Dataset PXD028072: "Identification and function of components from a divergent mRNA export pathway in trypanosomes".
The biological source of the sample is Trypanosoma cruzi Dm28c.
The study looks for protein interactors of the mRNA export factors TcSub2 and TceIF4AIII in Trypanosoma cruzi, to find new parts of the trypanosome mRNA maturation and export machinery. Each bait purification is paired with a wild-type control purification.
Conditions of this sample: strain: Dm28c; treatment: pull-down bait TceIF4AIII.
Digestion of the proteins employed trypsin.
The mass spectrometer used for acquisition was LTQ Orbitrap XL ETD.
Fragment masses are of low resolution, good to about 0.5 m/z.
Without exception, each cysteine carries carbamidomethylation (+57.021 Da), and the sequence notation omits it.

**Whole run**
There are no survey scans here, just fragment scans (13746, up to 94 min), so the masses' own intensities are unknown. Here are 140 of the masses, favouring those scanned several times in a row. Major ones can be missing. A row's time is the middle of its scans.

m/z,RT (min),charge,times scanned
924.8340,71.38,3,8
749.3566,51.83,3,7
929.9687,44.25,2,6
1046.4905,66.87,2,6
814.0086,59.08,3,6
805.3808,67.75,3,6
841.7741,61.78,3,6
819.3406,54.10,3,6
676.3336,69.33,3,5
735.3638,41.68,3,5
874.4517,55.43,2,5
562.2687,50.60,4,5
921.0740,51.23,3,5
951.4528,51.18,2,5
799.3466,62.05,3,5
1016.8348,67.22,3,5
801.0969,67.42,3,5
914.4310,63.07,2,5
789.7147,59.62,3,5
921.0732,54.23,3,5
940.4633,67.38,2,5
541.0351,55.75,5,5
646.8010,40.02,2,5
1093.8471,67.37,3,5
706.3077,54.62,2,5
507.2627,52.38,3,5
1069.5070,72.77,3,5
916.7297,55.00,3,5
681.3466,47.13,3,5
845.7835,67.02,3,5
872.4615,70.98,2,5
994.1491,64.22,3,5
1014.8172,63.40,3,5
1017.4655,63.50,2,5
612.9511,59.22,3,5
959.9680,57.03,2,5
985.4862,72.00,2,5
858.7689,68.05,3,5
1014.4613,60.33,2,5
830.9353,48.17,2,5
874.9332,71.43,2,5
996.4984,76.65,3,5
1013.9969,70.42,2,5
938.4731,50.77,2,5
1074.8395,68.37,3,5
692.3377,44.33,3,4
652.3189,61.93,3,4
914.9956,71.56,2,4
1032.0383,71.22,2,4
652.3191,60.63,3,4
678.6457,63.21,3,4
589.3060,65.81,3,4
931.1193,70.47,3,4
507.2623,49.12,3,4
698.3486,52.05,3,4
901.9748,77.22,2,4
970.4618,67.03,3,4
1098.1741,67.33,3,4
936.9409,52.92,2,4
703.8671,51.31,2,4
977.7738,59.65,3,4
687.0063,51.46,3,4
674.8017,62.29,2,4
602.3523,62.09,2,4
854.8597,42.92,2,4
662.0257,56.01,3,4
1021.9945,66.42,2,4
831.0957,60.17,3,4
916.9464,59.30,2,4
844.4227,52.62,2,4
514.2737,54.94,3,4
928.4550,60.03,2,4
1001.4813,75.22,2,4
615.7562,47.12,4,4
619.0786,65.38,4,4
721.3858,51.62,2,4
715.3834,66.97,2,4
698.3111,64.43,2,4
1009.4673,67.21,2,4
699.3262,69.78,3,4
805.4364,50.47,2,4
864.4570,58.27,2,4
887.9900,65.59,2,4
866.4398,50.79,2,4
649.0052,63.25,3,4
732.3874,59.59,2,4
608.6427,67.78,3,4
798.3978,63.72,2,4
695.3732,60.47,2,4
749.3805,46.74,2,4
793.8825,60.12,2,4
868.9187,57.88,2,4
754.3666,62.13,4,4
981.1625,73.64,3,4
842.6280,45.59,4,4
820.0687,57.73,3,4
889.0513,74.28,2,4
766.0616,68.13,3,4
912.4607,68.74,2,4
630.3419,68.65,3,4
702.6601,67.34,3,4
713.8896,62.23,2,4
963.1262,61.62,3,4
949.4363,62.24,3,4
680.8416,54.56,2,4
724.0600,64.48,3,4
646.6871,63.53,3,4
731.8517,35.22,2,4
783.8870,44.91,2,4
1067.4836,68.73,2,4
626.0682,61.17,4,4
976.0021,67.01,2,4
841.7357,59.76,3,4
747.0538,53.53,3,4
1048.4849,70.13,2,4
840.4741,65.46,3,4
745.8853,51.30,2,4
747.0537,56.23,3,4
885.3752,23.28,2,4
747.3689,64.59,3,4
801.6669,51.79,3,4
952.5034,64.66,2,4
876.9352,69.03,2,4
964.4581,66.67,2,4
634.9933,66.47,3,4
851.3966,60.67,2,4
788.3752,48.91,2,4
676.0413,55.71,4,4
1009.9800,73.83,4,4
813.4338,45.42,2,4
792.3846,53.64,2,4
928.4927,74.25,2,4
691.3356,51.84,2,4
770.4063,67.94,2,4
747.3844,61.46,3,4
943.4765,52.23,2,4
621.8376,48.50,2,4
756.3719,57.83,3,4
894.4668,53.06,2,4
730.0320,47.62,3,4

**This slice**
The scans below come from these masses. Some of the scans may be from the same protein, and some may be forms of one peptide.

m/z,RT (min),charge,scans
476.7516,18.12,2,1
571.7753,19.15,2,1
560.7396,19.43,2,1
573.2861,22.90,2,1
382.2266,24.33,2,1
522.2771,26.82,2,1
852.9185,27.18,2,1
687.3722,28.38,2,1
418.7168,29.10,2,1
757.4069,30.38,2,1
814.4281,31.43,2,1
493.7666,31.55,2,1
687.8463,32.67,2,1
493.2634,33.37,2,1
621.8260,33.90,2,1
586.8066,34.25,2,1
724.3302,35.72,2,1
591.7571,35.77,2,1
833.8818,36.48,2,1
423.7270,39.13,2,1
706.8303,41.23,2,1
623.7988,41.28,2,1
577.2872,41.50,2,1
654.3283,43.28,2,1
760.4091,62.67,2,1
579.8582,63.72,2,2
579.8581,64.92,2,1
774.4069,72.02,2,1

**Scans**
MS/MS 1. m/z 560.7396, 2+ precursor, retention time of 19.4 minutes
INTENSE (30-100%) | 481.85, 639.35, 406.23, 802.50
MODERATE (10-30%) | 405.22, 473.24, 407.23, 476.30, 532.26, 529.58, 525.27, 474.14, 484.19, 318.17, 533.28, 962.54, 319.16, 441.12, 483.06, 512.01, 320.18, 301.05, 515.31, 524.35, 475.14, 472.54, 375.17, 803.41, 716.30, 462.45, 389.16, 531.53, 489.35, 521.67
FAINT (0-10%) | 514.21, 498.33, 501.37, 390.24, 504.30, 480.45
Interpreted peaks: 318.17 y(3) +GNK, 405.22 y(4) +S, 476.30 y(5) +A, 639.35 y(6) +Y, 802.50 y(7) +Y, 962.54 y(8) +C, 481.85 y(8)^2, 532.26 y(9)^2 +T, 319.16 b(3) +GTC, 716.30 b(6) +YYA, 301.05 b(3)-H2O
Rank 1: GTCYYASGNK [high]
Source protein: MORN repeat-containing protein 1 (C3747_104g109, A0A2V2WEZ8)

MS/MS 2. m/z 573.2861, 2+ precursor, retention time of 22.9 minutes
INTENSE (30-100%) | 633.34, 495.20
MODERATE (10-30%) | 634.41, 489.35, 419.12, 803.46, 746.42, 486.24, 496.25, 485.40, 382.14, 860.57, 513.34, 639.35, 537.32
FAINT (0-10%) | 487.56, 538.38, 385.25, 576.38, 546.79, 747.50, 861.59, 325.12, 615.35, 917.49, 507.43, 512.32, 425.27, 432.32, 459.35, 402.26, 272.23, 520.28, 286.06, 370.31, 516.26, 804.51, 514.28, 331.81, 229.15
Interpreted peaks: 495.20 y(9)^2, 512.32 b(5), 382.14 b(4)-NH3, 486.24 b(9)^2 or y(9)-H2O^2
Rank 1: RGANLSNEER [fairly high]
Source protein: Flagellar attachment zone protein 1 conserved domain-containing protein (Tc00.1047053510877.20, Q4DPV8)

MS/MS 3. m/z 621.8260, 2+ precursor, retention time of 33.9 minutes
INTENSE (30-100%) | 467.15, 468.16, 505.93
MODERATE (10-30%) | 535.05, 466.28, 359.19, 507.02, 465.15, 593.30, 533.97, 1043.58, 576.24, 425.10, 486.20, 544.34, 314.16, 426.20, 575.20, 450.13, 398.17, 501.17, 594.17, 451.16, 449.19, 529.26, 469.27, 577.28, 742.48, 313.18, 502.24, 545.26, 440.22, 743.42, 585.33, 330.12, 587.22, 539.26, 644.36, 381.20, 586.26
Interpreted peaks: 359.19 y(3) +SPR, 529.26 y(5) +GL, 644.36 y(6) +D, 1043.58 y(10), 486.20 b(5), 330.12 a(4)
Rank 1: AQSAQLDGLSPR [high]
Source protein: Heat shock protein (TCDM_03754, V5B2T8)

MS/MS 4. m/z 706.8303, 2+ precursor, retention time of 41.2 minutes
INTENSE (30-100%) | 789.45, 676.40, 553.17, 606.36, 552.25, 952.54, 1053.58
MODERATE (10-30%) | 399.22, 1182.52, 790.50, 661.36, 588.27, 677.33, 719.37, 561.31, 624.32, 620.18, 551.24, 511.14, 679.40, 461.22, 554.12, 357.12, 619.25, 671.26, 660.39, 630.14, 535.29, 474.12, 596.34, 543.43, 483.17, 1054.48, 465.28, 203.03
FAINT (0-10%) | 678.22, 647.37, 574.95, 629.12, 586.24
Interpreted peaks: 561.31 y(5), 676.40 y(6) +D, 789.45 y(7) +I, 952.54 y(8) +Y, 1053.58 y(9) +T, 1182.52 y(10) +E, 461.22 b(4), 624.32 b(5) +Y, 1054.48 b(9), 543.43 y(5)-H2O, 647.37 y(11)-H2O^2, 606.36 b(5)-H2O, 719.37 b(6)-H2O, 203.03 a(2), 596.34 a(5), 677.33 y(6)+i, 790.50 y(7)+i
Rank 1: TEETYIDSDALR [high]
Source protein: C2H2-type domain-containing protein (TCDM_03018, V5BKE4)

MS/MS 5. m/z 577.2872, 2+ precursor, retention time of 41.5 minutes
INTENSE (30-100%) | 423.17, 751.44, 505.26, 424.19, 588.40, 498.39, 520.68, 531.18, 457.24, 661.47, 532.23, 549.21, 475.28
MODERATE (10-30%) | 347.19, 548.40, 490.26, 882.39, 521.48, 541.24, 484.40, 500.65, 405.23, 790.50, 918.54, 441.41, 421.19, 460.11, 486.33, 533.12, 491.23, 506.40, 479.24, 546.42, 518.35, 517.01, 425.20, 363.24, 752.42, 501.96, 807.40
Interpreted peaks: 347.19 y(3) +GDR, 475.28 y(4) +Q, 588.40 y(5) +L, 751.44 y(6) +Y, 882.39 y(7) +M, 498.39 y(8)^2 +L, 807.40 b(7), 790.50 b(7)-NH3, 752.42 y(6)+i
Rank 1: GTLMYLQGDR [high]
Source protein: MORN repeat-containing protein 1 (C3747_104g109, A0A2V2WEZ8)

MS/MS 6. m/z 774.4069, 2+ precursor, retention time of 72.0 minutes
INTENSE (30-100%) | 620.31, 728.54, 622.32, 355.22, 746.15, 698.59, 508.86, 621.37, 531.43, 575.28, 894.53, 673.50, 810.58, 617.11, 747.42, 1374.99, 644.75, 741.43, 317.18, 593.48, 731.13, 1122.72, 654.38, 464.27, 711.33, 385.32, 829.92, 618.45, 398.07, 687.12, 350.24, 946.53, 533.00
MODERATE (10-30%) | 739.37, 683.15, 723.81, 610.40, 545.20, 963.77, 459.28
Interpreted peaks: 531.43 y(4), 894.53 y(7) +SYI, 1122.72 y(9) +DL, 355.22 b(4), 654.38 b(7) +ADL, 741.43 b(8) +S
Rank 1: (+27.99)-GIVGADLSYIQEVR [very low]
Source protein: Putative ribosomal protein L24 (C3747_73g316c, A0A2V2XMT5), if the peptide is right

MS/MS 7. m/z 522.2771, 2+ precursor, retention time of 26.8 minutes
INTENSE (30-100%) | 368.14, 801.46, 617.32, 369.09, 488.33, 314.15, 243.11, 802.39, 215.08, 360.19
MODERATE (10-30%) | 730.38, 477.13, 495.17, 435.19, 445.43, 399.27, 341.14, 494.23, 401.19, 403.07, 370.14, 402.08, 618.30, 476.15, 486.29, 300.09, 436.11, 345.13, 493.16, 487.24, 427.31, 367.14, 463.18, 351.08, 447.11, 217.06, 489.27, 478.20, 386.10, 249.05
Interpreted peaks: 360.19 y(4), 488.33 y(5) +Q, 617.32 y(6) +E, 730.38 y(7) +L, 801.46 y(8) +A, 401.19 y(8)^2, 243.11 b(2) +LE, 314.15 b(3) +A, 427.31 b(4) +L, 215.08 a(2), 399.27 a(4), 489.27 y(5)+i, 618.30 y(6)+i, 802.39 y(8)+i
Rank 1: LEALEQGGAR [high]
Source protein: ATP-dependent RNA helicase (TCDM_09236, V5D6H9)

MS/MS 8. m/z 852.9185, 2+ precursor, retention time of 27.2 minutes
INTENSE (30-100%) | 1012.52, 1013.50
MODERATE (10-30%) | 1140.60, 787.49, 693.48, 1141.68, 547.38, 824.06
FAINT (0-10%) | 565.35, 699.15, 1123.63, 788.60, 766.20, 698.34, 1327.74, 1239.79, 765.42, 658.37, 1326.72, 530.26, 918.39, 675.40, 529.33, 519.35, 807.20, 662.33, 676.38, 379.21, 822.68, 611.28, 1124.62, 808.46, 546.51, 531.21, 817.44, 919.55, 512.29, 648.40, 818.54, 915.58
Interpreted peaks: 787.49 y(7), 915.58 y(8) +Q, 1012.52 y(9) +P, 1140.60 y(10) +Q, 1239.79 y(11) +V, 1326.72 y(12) +S, 379.21 b(3) +NYT, 565.35 b(5) +SV, 693.48 b(6) +Q, 918.39 b(8) +PQ, 1123.63 y(10)-NH3, 547.38 b(5)-H2O, 675.40 b(6)-H2O, 788.60 y(7)+i, 919.55 b(8)+i, 1013.50 y(9)+i, 1124.62 y(10)-NH3+i, 1141.68 y(10)+i
Rank 1: NYTSVQPQPTQSAQR [fairly high]
Source protein: Uncharacterized protein (TCDM_09656, V5B9G7)

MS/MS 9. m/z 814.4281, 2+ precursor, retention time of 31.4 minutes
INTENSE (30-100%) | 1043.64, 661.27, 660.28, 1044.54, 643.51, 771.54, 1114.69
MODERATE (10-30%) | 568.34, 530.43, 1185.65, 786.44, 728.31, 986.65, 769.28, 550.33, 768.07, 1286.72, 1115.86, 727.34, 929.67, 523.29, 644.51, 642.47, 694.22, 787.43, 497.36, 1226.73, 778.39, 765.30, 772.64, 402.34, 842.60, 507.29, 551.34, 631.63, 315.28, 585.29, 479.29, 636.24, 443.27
Interpreted peaks: 402.34 y(3) +QVR, 530.43 y(4) +Q, 643.51 y(5) +L, 771.54 y(6) +Q, 842.60 y(7) +A, 929.67 y(8) +S, 986.65 y(9) +G, 1043.64 y(10) +G, 1114.69 y(11) +A, 1185.65 y(12) +A, 1286.72 y(13) +T, 443.27 b(5), 585.29 b(7) +AA, 642.47 b(8) +G, 786.44 b(10) +GS, 1226.73 b(14), 497.36 b(6)-NH3, 568.34 b(7)-NH3, 644.51 y(5)+i, 772.64 y(6)+i, 787.43 b(10)+i, 1044.54 y(10)+i, 1115.86 y(11)+i
Rank 1: AGNVTAAGGSAQLQQVR [high]
Source protein: ATP-dependent RNA helicase (TCDM_09236, V5D6H9)

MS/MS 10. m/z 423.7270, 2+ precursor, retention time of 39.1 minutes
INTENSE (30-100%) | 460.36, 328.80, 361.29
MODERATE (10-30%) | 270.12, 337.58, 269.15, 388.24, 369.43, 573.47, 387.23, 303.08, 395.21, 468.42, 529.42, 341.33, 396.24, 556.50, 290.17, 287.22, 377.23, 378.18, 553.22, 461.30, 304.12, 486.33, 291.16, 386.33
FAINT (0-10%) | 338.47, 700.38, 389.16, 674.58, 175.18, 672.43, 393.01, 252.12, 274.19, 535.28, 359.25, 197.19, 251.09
Interpreted peaks: 175.18 y(1) +R, 361.29 y(2) +W, 460.36 y(3) +V, 573.47 y(4) +L, 287.22 y(4)^2, 674.58 y(5) +T, 274.19 b(3) +GDT, 387.23 b(4) +L, 486.33 b(5) +V, 672.43 b(6) +W, 328.80 y(5)-H2O^2, 461.30 y(3)+i
Rank 1: GDTLVWR [high]
Source protein: Gim5A protein (TCDM_00118, V5BTC6)

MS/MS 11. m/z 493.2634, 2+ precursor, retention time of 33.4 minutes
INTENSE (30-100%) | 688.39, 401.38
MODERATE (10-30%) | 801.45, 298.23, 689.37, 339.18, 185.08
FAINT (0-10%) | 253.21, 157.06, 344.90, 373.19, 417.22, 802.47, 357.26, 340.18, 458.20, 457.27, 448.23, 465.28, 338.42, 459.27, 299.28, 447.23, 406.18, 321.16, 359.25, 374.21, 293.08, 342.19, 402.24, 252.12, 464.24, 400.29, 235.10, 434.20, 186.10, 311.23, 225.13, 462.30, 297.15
Interpreted peaks: 688.39 y(6), 344.90 y(6)^2, 801.45 y(7) +L, 401.38 y(7)^2, 185.08 b(2) +AL, 298.23 b(3) +L, 157.06 a(2), 689.37 y(6)+i, 802.47 y(7)+i
Rank 1: ALLPEDAEK [high]
Source protein: Gim5A protein (TCDM_00118, V5BTC6)

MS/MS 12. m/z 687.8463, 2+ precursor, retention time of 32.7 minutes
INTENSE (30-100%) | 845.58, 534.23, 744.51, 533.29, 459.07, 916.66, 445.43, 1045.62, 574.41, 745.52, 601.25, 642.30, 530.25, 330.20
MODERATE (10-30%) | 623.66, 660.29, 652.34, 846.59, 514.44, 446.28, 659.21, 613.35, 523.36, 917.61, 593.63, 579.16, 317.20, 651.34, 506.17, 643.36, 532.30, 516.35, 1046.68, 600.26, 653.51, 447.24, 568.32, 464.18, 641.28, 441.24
Interpreted peaks: 445.43 y(4), 574.41 y(5) +E, 744.51 y(7) +GL, 845.58 y(8) +T, 916.66 y(9) +A, 459.07 y(9)^2, 1045.62 y(10) +E, 523.36 y(10)^2, 623.66 y(12)^2 +AE, 330.20 b(3) +(+42.01)-SAE, 530.25 b(5) +EA, 441.24 b(4)-H2O, 613.35 b(6)-H2O, 745.52 y(7)+i, 846.59 y(8)+i, 917.61 y(9)+i, 1046.68 y(10)+i
Rank 1: (+42.01)-SAEEATGLEAARK [high]
Source protein: Paraflagellar rod protein 3 (TCDM_07792, V5BDW8)

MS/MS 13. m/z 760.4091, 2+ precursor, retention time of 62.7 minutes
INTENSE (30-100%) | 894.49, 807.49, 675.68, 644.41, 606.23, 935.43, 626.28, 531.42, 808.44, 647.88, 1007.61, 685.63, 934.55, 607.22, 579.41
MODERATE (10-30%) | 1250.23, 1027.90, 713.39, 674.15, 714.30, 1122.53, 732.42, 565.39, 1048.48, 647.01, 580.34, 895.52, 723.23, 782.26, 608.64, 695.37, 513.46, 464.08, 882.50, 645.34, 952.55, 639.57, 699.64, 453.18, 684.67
Interpreted peaks: 531.42 y(4), 644.41 y(5) +I, 807.49 y(6) +Y, 894.49 y(7) +S, 1007.61 y(8) +L, 1122.53 y(9) +D, 675.68 y(12)^2 +VGA, 626.28 b(7), 713.39 b(8) +S, 695.37 b(8)-H2O, 645.34 y(5)+i, 808.44 y(6)+i, 895.52 y(7)+i
Rank 1: GIVGADLSYIQEVR [high]
Source protein: Putative ribosomal protein L24 (C3747_73g316c, A0A2V2XMT5)

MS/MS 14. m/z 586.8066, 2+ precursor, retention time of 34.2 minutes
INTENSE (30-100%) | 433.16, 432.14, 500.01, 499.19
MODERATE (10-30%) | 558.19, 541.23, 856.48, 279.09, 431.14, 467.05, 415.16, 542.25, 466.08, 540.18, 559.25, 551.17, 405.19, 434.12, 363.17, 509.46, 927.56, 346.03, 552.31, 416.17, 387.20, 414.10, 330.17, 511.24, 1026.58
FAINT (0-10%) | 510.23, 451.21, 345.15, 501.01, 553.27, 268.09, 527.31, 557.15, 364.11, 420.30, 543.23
Interpreted peaks: 432.14 y(4), 268.09 b(2) +(-17.03)-QR, 415.16 b(3) +F, 856.48 b(7), 927.56 b(8) +A, 1026.58 b(9) +V, 387.20 a(3)
Rank 1: (-17.03)-QRFPTQDAVK [high]
Source protein: C2H2-type domain-containing protein (TCDM_03018, V5BKE4)

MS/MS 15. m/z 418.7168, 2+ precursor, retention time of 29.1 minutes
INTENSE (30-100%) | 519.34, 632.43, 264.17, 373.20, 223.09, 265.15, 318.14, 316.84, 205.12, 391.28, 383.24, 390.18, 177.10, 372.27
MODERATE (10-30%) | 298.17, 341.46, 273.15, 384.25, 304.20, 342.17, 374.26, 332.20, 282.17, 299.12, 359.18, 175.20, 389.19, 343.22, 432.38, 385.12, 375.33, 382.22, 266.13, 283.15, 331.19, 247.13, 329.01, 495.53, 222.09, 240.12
Interpreted peaks: 175.20 y(1) +R, 304.20 y(2) +E, 432.38 y(3) +Q, 519.34 y(4) +S, 632.43 y(5) +L, 316.84 y(5)^2, 390.18 y(6)^2 +F, 205.12 b(2) +GF, 318.14 b(3) +L, 177.10 a(2)
Rank 1: GFLSQER [high]
Source protein: C2H2-type domain-containing protein (TCDM_03018, V5BKE4)

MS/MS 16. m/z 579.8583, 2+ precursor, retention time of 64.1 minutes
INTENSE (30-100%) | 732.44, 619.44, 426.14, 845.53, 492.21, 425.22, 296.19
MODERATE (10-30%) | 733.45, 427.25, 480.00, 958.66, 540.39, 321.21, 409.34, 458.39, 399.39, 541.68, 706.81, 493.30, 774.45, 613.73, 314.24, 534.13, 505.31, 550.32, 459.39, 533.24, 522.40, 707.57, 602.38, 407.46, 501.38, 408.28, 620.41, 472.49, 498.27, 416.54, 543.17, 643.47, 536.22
Interpreted peaks: 321.21 y(3) +SSK, 505.31 y(5) +AL, 619.44 y(6) +N, 732.44 y(7) +L, 845.53 y(8) +L, 958.66 y(9) +L, 480.00 y(9)^2, 314.24 b(3) +LSL, 540.39 b(5) +LL, 602.38 y(6)-NH3, 296.19 b(3)-H2O, 409.34 b(4)-H2O, 522.40 b(5)-H2O, 399.39 a(4), 620.41 y(6)+i, 733.45 y(7)+i
Rank 1: LSLLLNALSSK [high]
Source protein: Gim5A protein (TCDM_00118, V5BTC6)

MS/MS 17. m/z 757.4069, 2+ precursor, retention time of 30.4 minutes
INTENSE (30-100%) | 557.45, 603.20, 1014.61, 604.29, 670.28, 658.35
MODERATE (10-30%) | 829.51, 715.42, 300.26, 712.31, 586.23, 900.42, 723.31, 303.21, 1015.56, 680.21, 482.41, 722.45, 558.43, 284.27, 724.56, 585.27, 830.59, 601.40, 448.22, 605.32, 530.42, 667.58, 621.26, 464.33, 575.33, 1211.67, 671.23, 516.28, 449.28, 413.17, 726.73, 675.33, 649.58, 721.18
Interpreted peaks: 303.21 y(3) +GAR, 530.42 y(5) +NI, 658.35 y(6) +Q, 715.42 y(7) +G, 829.51 y(8) +N, 900.42 y(9) +A, 1014.61 y(10) +N, 557.45 y(11)^2 +V, 300.26 b(3) +VVT, 1211.67 b(12), 482.41 b(5)-H2O, 830.59 y(8)+i, 1015.56 y(10)+i
Rank 1: VVTTVNANGQNIGAR [high]
Source protein: Heat shock protein (TCDM_03754, V5B2T8)

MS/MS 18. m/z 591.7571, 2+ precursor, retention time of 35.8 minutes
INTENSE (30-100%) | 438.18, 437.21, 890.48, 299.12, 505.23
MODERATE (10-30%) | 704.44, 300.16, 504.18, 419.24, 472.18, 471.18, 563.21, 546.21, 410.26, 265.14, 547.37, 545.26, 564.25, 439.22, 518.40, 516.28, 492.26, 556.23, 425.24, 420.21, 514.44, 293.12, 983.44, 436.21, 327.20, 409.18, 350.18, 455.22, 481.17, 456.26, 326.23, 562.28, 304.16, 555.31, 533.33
Interpreted peaks: 419.24 y(3) +EDR, 518.40 y(4) +V, 704.44 y(5) +W, 890.48 y(7) +GE, 293.12 b(2) +YE, 350.18 b(3) +G, 265.14 a(2)
Rank 1: YEGEWVEDR [high]
Source protein: MORN repeat-containing protein 1 (C3747_104g109, A0A2V2WEZ8)

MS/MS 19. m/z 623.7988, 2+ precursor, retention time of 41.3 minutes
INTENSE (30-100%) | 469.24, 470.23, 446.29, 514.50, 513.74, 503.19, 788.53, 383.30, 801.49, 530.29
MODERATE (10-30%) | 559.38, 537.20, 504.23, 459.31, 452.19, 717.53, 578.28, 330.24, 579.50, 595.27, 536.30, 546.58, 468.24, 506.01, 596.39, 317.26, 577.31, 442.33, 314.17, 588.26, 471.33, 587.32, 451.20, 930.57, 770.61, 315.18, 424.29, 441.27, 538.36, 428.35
Against scan 12, this peptide measures about 128.10 Da lighter. Shared peaks include that scan's b(3) and b(5). Shifted by that mass: that scan's y(4) to 317.26 (y(3) here), y(5) to 446.29 (y(4) here), y(8) to 717.53 (y(7) here), y(9) to 788.53 (y(8) here).
Interpreted peaks: 317.26 y(3) +AAR, 446.29 y(4) +E, 559.38 y(5) +L, 717.53 y(7) +TG, 788.53 y(8) +A, 330.24 b(3) +(+42.01)-SAE, 459.31 b(4) +E, 530.29 b(5) +A, 801.49 b(8) +TGL, 930.57 b(9) +E, 428.35 y(4)-H2O, 441.27 b(4)-H2O
Rank 1: (+42.01)-SAEEATGLEAAR [high]
Source protein: Paraflagellar rod protein 3 (TCDM_07792, V5BDW8)

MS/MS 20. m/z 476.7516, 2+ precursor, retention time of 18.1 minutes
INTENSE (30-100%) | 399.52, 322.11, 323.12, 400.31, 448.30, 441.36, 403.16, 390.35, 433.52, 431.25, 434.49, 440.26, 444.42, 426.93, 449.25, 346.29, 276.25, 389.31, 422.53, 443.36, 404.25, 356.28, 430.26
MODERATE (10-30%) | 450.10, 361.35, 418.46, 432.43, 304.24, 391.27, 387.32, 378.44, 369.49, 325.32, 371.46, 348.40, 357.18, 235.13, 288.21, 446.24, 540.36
Interpreted peaks: 276.25 y(2) +TR, 235.13 b(2) +FS, 448.30 y(4) or b(4)
Rank 1: FSRGGTATR [medium]
Source protein: Uncharacterized protein (TCDM_09656, V5B9G7), if the peptide is right

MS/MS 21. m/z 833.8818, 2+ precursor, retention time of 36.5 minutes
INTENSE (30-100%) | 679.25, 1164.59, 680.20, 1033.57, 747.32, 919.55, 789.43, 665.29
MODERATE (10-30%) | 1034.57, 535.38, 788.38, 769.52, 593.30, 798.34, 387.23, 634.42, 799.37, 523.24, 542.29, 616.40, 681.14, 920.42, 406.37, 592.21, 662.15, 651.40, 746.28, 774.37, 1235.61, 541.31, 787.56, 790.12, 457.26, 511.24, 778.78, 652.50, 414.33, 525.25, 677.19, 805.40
Interpreted peaks: 406.37 y(4), 535.38 y(5) +E, 747.32 y(7) +LV, 919.55 y(9) +GD, 1033.57 y(10) +N, 1164.59 y(11) +M, 1235.61 y(12) +A, 798.34 y(16)^2, 805.40 b(9), 920.42 b(10) +D, 789.43 y(16)-H2O^2, 414.33 b(5)-H2O, 788.38 b(9)-NH3, 616.40 y(6)-H2O or b(7)-H2O, 634.42 y(6) or b(7), 1034.57 y(10)+i
Rank 1: ATGSDAMNGDLVETTGK [high]
Source protein: Phosphoribulokinase/uridine kinase domain-containing protein (TCDM_05145, V5AZD0)

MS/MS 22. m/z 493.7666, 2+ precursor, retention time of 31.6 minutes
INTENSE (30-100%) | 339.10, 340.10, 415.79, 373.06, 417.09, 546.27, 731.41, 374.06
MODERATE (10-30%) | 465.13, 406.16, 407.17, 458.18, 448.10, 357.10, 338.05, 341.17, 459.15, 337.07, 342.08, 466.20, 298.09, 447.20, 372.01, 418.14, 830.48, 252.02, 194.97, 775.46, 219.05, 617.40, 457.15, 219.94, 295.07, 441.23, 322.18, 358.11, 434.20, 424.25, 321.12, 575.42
Interpreted peaks: 417.09 y(3) +ELR, 546.27 y(4) +E, 617.40 y(5) +A, 731.41 y(6) +N, 830.48 y(7) +V, 415.79 y(7)^2, 441.23 b(5), 424.25 b(5)-NH3, 418.14 y(3)+i
Rank 1: GVVNAEELR [high]
Source protein: Phosphoribulokinase/uridine kinase domain-containing protein (TCDM_05145, V5AZD0)

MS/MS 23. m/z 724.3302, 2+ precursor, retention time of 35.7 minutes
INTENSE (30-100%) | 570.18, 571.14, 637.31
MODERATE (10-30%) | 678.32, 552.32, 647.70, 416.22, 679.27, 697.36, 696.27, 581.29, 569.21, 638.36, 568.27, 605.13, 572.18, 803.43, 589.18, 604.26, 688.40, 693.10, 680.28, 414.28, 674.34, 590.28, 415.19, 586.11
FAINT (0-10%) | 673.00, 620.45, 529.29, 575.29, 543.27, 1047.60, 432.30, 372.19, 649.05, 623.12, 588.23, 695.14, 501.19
Interpreted peaks: 575.29 y(5), 674.34 y(6) +V, 803.43 y(7) +E, 1047.60 y(9) +DE
Rank 1: LDATDEEVEEAAR [fairly high]
Source protein: ABC transporter (TCDM_02655, V5DM82)

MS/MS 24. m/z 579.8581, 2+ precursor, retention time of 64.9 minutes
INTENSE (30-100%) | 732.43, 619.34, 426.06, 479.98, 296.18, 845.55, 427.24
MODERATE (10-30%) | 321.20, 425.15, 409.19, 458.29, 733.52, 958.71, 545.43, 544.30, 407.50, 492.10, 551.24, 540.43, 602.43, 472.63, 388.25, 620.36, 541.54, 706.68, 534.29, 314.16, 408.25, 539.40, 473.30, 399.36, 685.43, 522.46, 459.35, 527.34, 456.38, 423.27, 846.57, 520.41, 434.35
The same precursor as scan 16. Shared peaks include scan 16's b(3), b(5), y(3), y(6), y(7), y(8), y(9) and y(9)^2.
Interpreted peaks: 321.20 y(3) +SSK, 434.35 y(4) +L, 619.34 y(6) +NA, 732.43 y(7) +L, 845.55 y(8) +L, 423.27 y(8)^2, 958.71 y(9) +L, 479.98 y(9)^2, 314.16 b(3) +LSL, 540.43 b(5) +LL, 296.18 b(3)-H2O, 522.46 b(5)-H2O, 399.36 a(4), 620.36 y(6)+i, 733.52 y(7)+i, 846.57 y(8)+i
Rank 1: LSLLLNALSSK [high]
Source protein: Gim5A protein (TCDM_00118, V5BTC6)

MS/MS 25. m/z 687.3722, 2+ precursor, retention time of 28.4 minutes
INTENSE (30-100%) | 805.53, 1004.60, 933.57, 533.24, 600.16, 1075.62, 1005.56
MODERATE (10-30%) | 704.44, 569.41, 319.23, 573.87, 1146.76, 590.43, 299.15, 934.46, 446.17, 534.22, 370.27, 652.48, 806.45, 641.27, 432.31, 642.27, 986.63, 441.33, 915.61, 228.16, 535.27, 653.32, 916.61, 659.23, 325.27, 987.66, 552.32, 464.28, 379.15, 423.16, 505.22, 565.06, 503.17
Interpreted peaks: 319.23 y(3) +ATK, 432.31 y(4) +L, 590.43 y(6) +SA, 704.44 y(7) +N, 805.53 y(8) +T, 933.57 y(9) +Q, 1004.60 y(10) +A, 1075.62 y(11) +A, 1146.76 y(12) +A, 573.87 y(12)^2, 228.16 b(2) +LN, 299.15 b(3) +A, 370.27 b(4) +A, 441.33 b(5) +A, 569.41 b(6) +Q, 986.63 y(10)-H2O, 565.06 y(12)-H2O^2, 552.32 b(6)-NH3, 652.48 b(7)-H2O, 806.45 y(8)+i, 934.46 y(9)+i, 1005.56 y(10)+i
Rank 1: LNAAAQTNSALATK [high]
Source protein: Superoxide dismutase (C3747_12g407, A0A2V2XFI7)

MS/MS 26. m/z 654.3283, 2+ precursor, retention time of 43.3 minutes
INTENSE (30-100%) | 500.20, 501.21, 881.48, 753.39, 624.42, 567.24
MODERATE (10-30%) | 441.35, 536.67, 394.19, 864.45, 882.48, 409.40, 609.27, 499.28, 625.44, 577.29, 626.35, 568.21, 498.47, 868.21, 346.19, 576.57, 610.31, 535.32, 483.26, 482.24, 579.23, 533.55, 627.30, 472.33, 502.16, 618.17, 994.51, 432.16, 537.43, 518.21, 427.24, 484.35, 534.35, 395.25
Interpreted peaks: 567.24 y(5), 624.42 y(6) +G, 753.39 y(7) +E, 881.48 y(8) +Q, 441.35 y(8)^2, 994.51 y(9) +I, 533.55 y(10)^2 +A, 427.24 b(4), 864.45 y(8)-NH3, 409.40 b(4)-H2O, 882.48 y(8)+i
Rank 1: ELAIQEGDFASK [high]
Source protein: FACT complex subunit (ECC02_005550, A0A7J6Y5Y4)

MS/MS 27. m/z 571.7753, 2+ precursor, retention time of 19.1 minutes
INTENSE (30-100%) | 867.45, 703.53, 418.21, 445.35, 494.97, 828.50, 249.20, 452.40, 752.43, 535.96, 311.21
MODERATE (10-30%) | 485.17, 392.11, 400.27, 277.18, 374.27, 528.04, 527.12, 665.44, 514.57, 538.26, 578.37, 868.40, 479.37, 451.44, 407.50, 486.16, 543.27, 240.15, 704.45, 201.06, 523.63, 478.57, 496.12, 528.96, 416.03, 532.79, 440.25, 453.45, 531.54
Interpreted peaks: 374.27 y(3) +AKR, 445.35 y(4) +A, 703.53 y(6) +EE, 452.40 y(8)^2 +AE, 240.15 b(2) +(-17.03)-QQ, 311.21 b(3) +A, 440.25 b(4) +E, 704.45 y(6)+i
Rank 1: (-17.03)-QQAEEEAAKR [high]
Source protein: Transmembrane protein (TCDM_02512, V5BLW5)

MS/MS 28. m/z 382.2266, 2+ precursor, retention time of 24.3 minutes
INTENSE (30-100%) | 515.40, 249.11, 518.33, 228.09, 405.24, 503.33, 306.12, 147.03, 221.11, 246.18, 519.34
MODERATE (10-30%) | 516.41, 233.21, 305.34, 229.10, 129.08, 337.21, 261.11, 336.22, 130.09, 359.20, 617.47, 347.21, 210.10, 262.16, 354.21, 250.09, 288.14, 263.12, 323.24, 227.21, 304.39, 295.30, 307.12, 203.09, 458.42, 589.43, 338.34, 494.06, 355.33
Interpreted peaks: 147.03 y(1) +K, 246.18 y(2) +V, 359.20 y(3) +L, 458.42 y(4) +V, 515.40 y(5) +G, 249.11 b(2) +(-17.03)-QH, 306.12 b(3) +G, 405.24 b(4) +V, 518.33 b(5) +L, 617.47 b(6) +V, 129.08 y(1)-H2O, 228.09 y(2)-H2O, 288.14 b(3)-H2O, 221.11 a(2), 516.41 y(5)+i
Rank 1: (-17.03)-QHGVLVK [high]
Source protein: C2H2-type domain-containing protein (TCDM_03018, V5BKE4)

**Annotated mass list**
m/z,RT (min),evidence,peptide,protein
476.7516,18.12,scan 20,FSRGGTATR (uncertain),"Uncharacterized protein (V5B9G7), if the peptide is right"
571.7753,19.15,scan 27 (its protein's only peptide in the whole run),(-17.03)-QQAEEEAAKR,Transmembrane protein (V5BLW5) (rests on one peptide)
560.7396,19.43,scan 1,GTCYYASGNK,MORN repeat-containing protein 1 (A0A2V2WEZ8)
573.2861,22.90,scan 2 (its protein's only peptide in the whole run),RGANLSNEER,Flagellar attachment zone protein 1 conserved domain-containing protein (Q4DPV8) (rests on one peptide)
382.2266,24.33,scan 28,(-17.03)-QHGVLVK,C2H2-type domain-containing protein (V5BKE4)
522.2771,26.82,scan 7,LEALEQGGAR,ATP-dependent RNA helicase (V5D6H9)
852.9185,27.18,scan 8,NYTSVQPQPTQSAQR,Uncharacterized protein (V5B9G7)
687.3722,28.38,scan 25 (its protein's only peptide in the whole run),LNAAAQTNSALATK,Superoxide dismutase (A0A2V2XFI7) (rests on one peptide)
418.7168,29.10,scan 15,GFLSQER,C2H2-type domain-containing protein (V5BKE4)
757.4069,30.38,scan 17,VVTTVNANGQNIGAR,Heat shock protein (V5B2T8)
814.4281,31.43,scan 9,AGNVTAAGGSAQLQQVR,ATP-dependent RNA helicase (V5D6H9)
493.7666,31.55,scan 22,GVVNAEELR,Phosphoribulokinase/uridine kinase domain-containing protein (V5AZD0)
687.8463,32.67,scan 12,(+42.01)-SAEEATGLEAARK,Paraflagellar rod protein 3 (V5BDW8)
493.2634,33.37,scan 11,ALLPEDAEK,Gim5A protein (V5BTC6)
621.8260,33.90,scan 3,AQSAQLDGLSPR,Heat shock protein (V5B2T8)
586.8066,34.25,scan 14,(-17.03)-QRFPTQDAVK,C2H2-type domain-containing protein (V5BKE4)
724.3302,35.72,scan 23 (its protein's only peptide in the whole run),LDATDEEVEEAAR,ABC transporter (V5DM82) (rests on one peptide)
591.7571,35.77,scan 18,YEGEWVEDR,MORN repeat-containing protein 1 (A0A2V2WEZ8)
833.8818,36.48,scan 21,ATGSDAMNGDLVETTGK,Phosphoribulokinase/uridine kinase domain-containing protein (V5AZD0)
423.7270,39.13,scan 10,GDTLVWR,Gim5A protein (V5BTC6)
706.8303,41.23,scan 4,TEETYIDSDALR,C2H2-type domain-containing protein (V5BKE4)
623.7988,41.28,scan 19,(+42.01)-SAEEATGLEAAR,Paraflagellar rod protein 3 (V5BDW8)
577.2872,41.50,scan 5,GTLMYLQGDR,MORN repeat-containing protein 1 (A0A2V2WEZ8)
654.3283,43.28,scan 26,ELAIQEGDFASK,FACT complex subunit (A0A7J6Y5Y4)
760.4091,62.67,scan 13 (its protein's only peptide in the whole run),GIVGADLSYIQEVR,Putative ribosomal protein L24 (A0A2V2XMT5) (rests on one peptide)
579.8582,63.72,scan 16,LSLLLNALSSK,Gim5A protein (V5BTC6)
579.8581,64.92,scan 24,LSLLLNALSSK,Gim5A protein (V5BTC6)
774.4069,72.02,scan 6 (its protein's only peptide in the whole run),(+27.99)-GIVGADLSYIQEVR (only a guess),"Putative ribosomal protein L24 (A0A2V2XMT5), if the peptide is right (rests on one peptide)"

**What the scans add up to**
- Scans 1, 5 and 18: 3 peptides of MORN repeat-containing protein 1 (C3747_104g109, A0A2V2WEZ8). These scans cover residues 62-71, 192-200 and 228-237 of its 358 residues.
- Scans 3 and 17: 2 peptides of Heat shock protein (TCDM_03754, V5B2T8). These scans cover residues 33-44 and 426-440 of its 490 residues.
- Scans 4, 14, 15 and 28: 4 peptides of C2H2-type domain-containing protein (TCDM_03018, V5BKE4). These scans cover residues 177-183, 239-248, 274-280 and 285-296 of its 462 residues.
- Scans 7 and 9: 2 peptides of ATP-dependent RNA helicase (TCDM_09236, V5D6H9). These scans cover residues 51-67 and 1511-1520 of its 2241 residues.
- Scans 10, 11, 16 and 24: 3 peptides of Gim5A protein (TCDM_00118, V5BTC6). These scans cover residues 61-71, 81-87 and 155-163 of its 244 residues.
- Scans 12 and 19: 2 peptides of Paraflagellar rod protein 3 (TCDM_07792, V5BDW8). These scans cover residues 2-14 of its 589 residues.
- Scans 21 and 22: 2 peptides of Phosphoribulokinase/uridine kinase domain-containing protein (TCDM_05145, V5AZD0). These scans cover residues 5-13 and 221-237 of its 250 residues.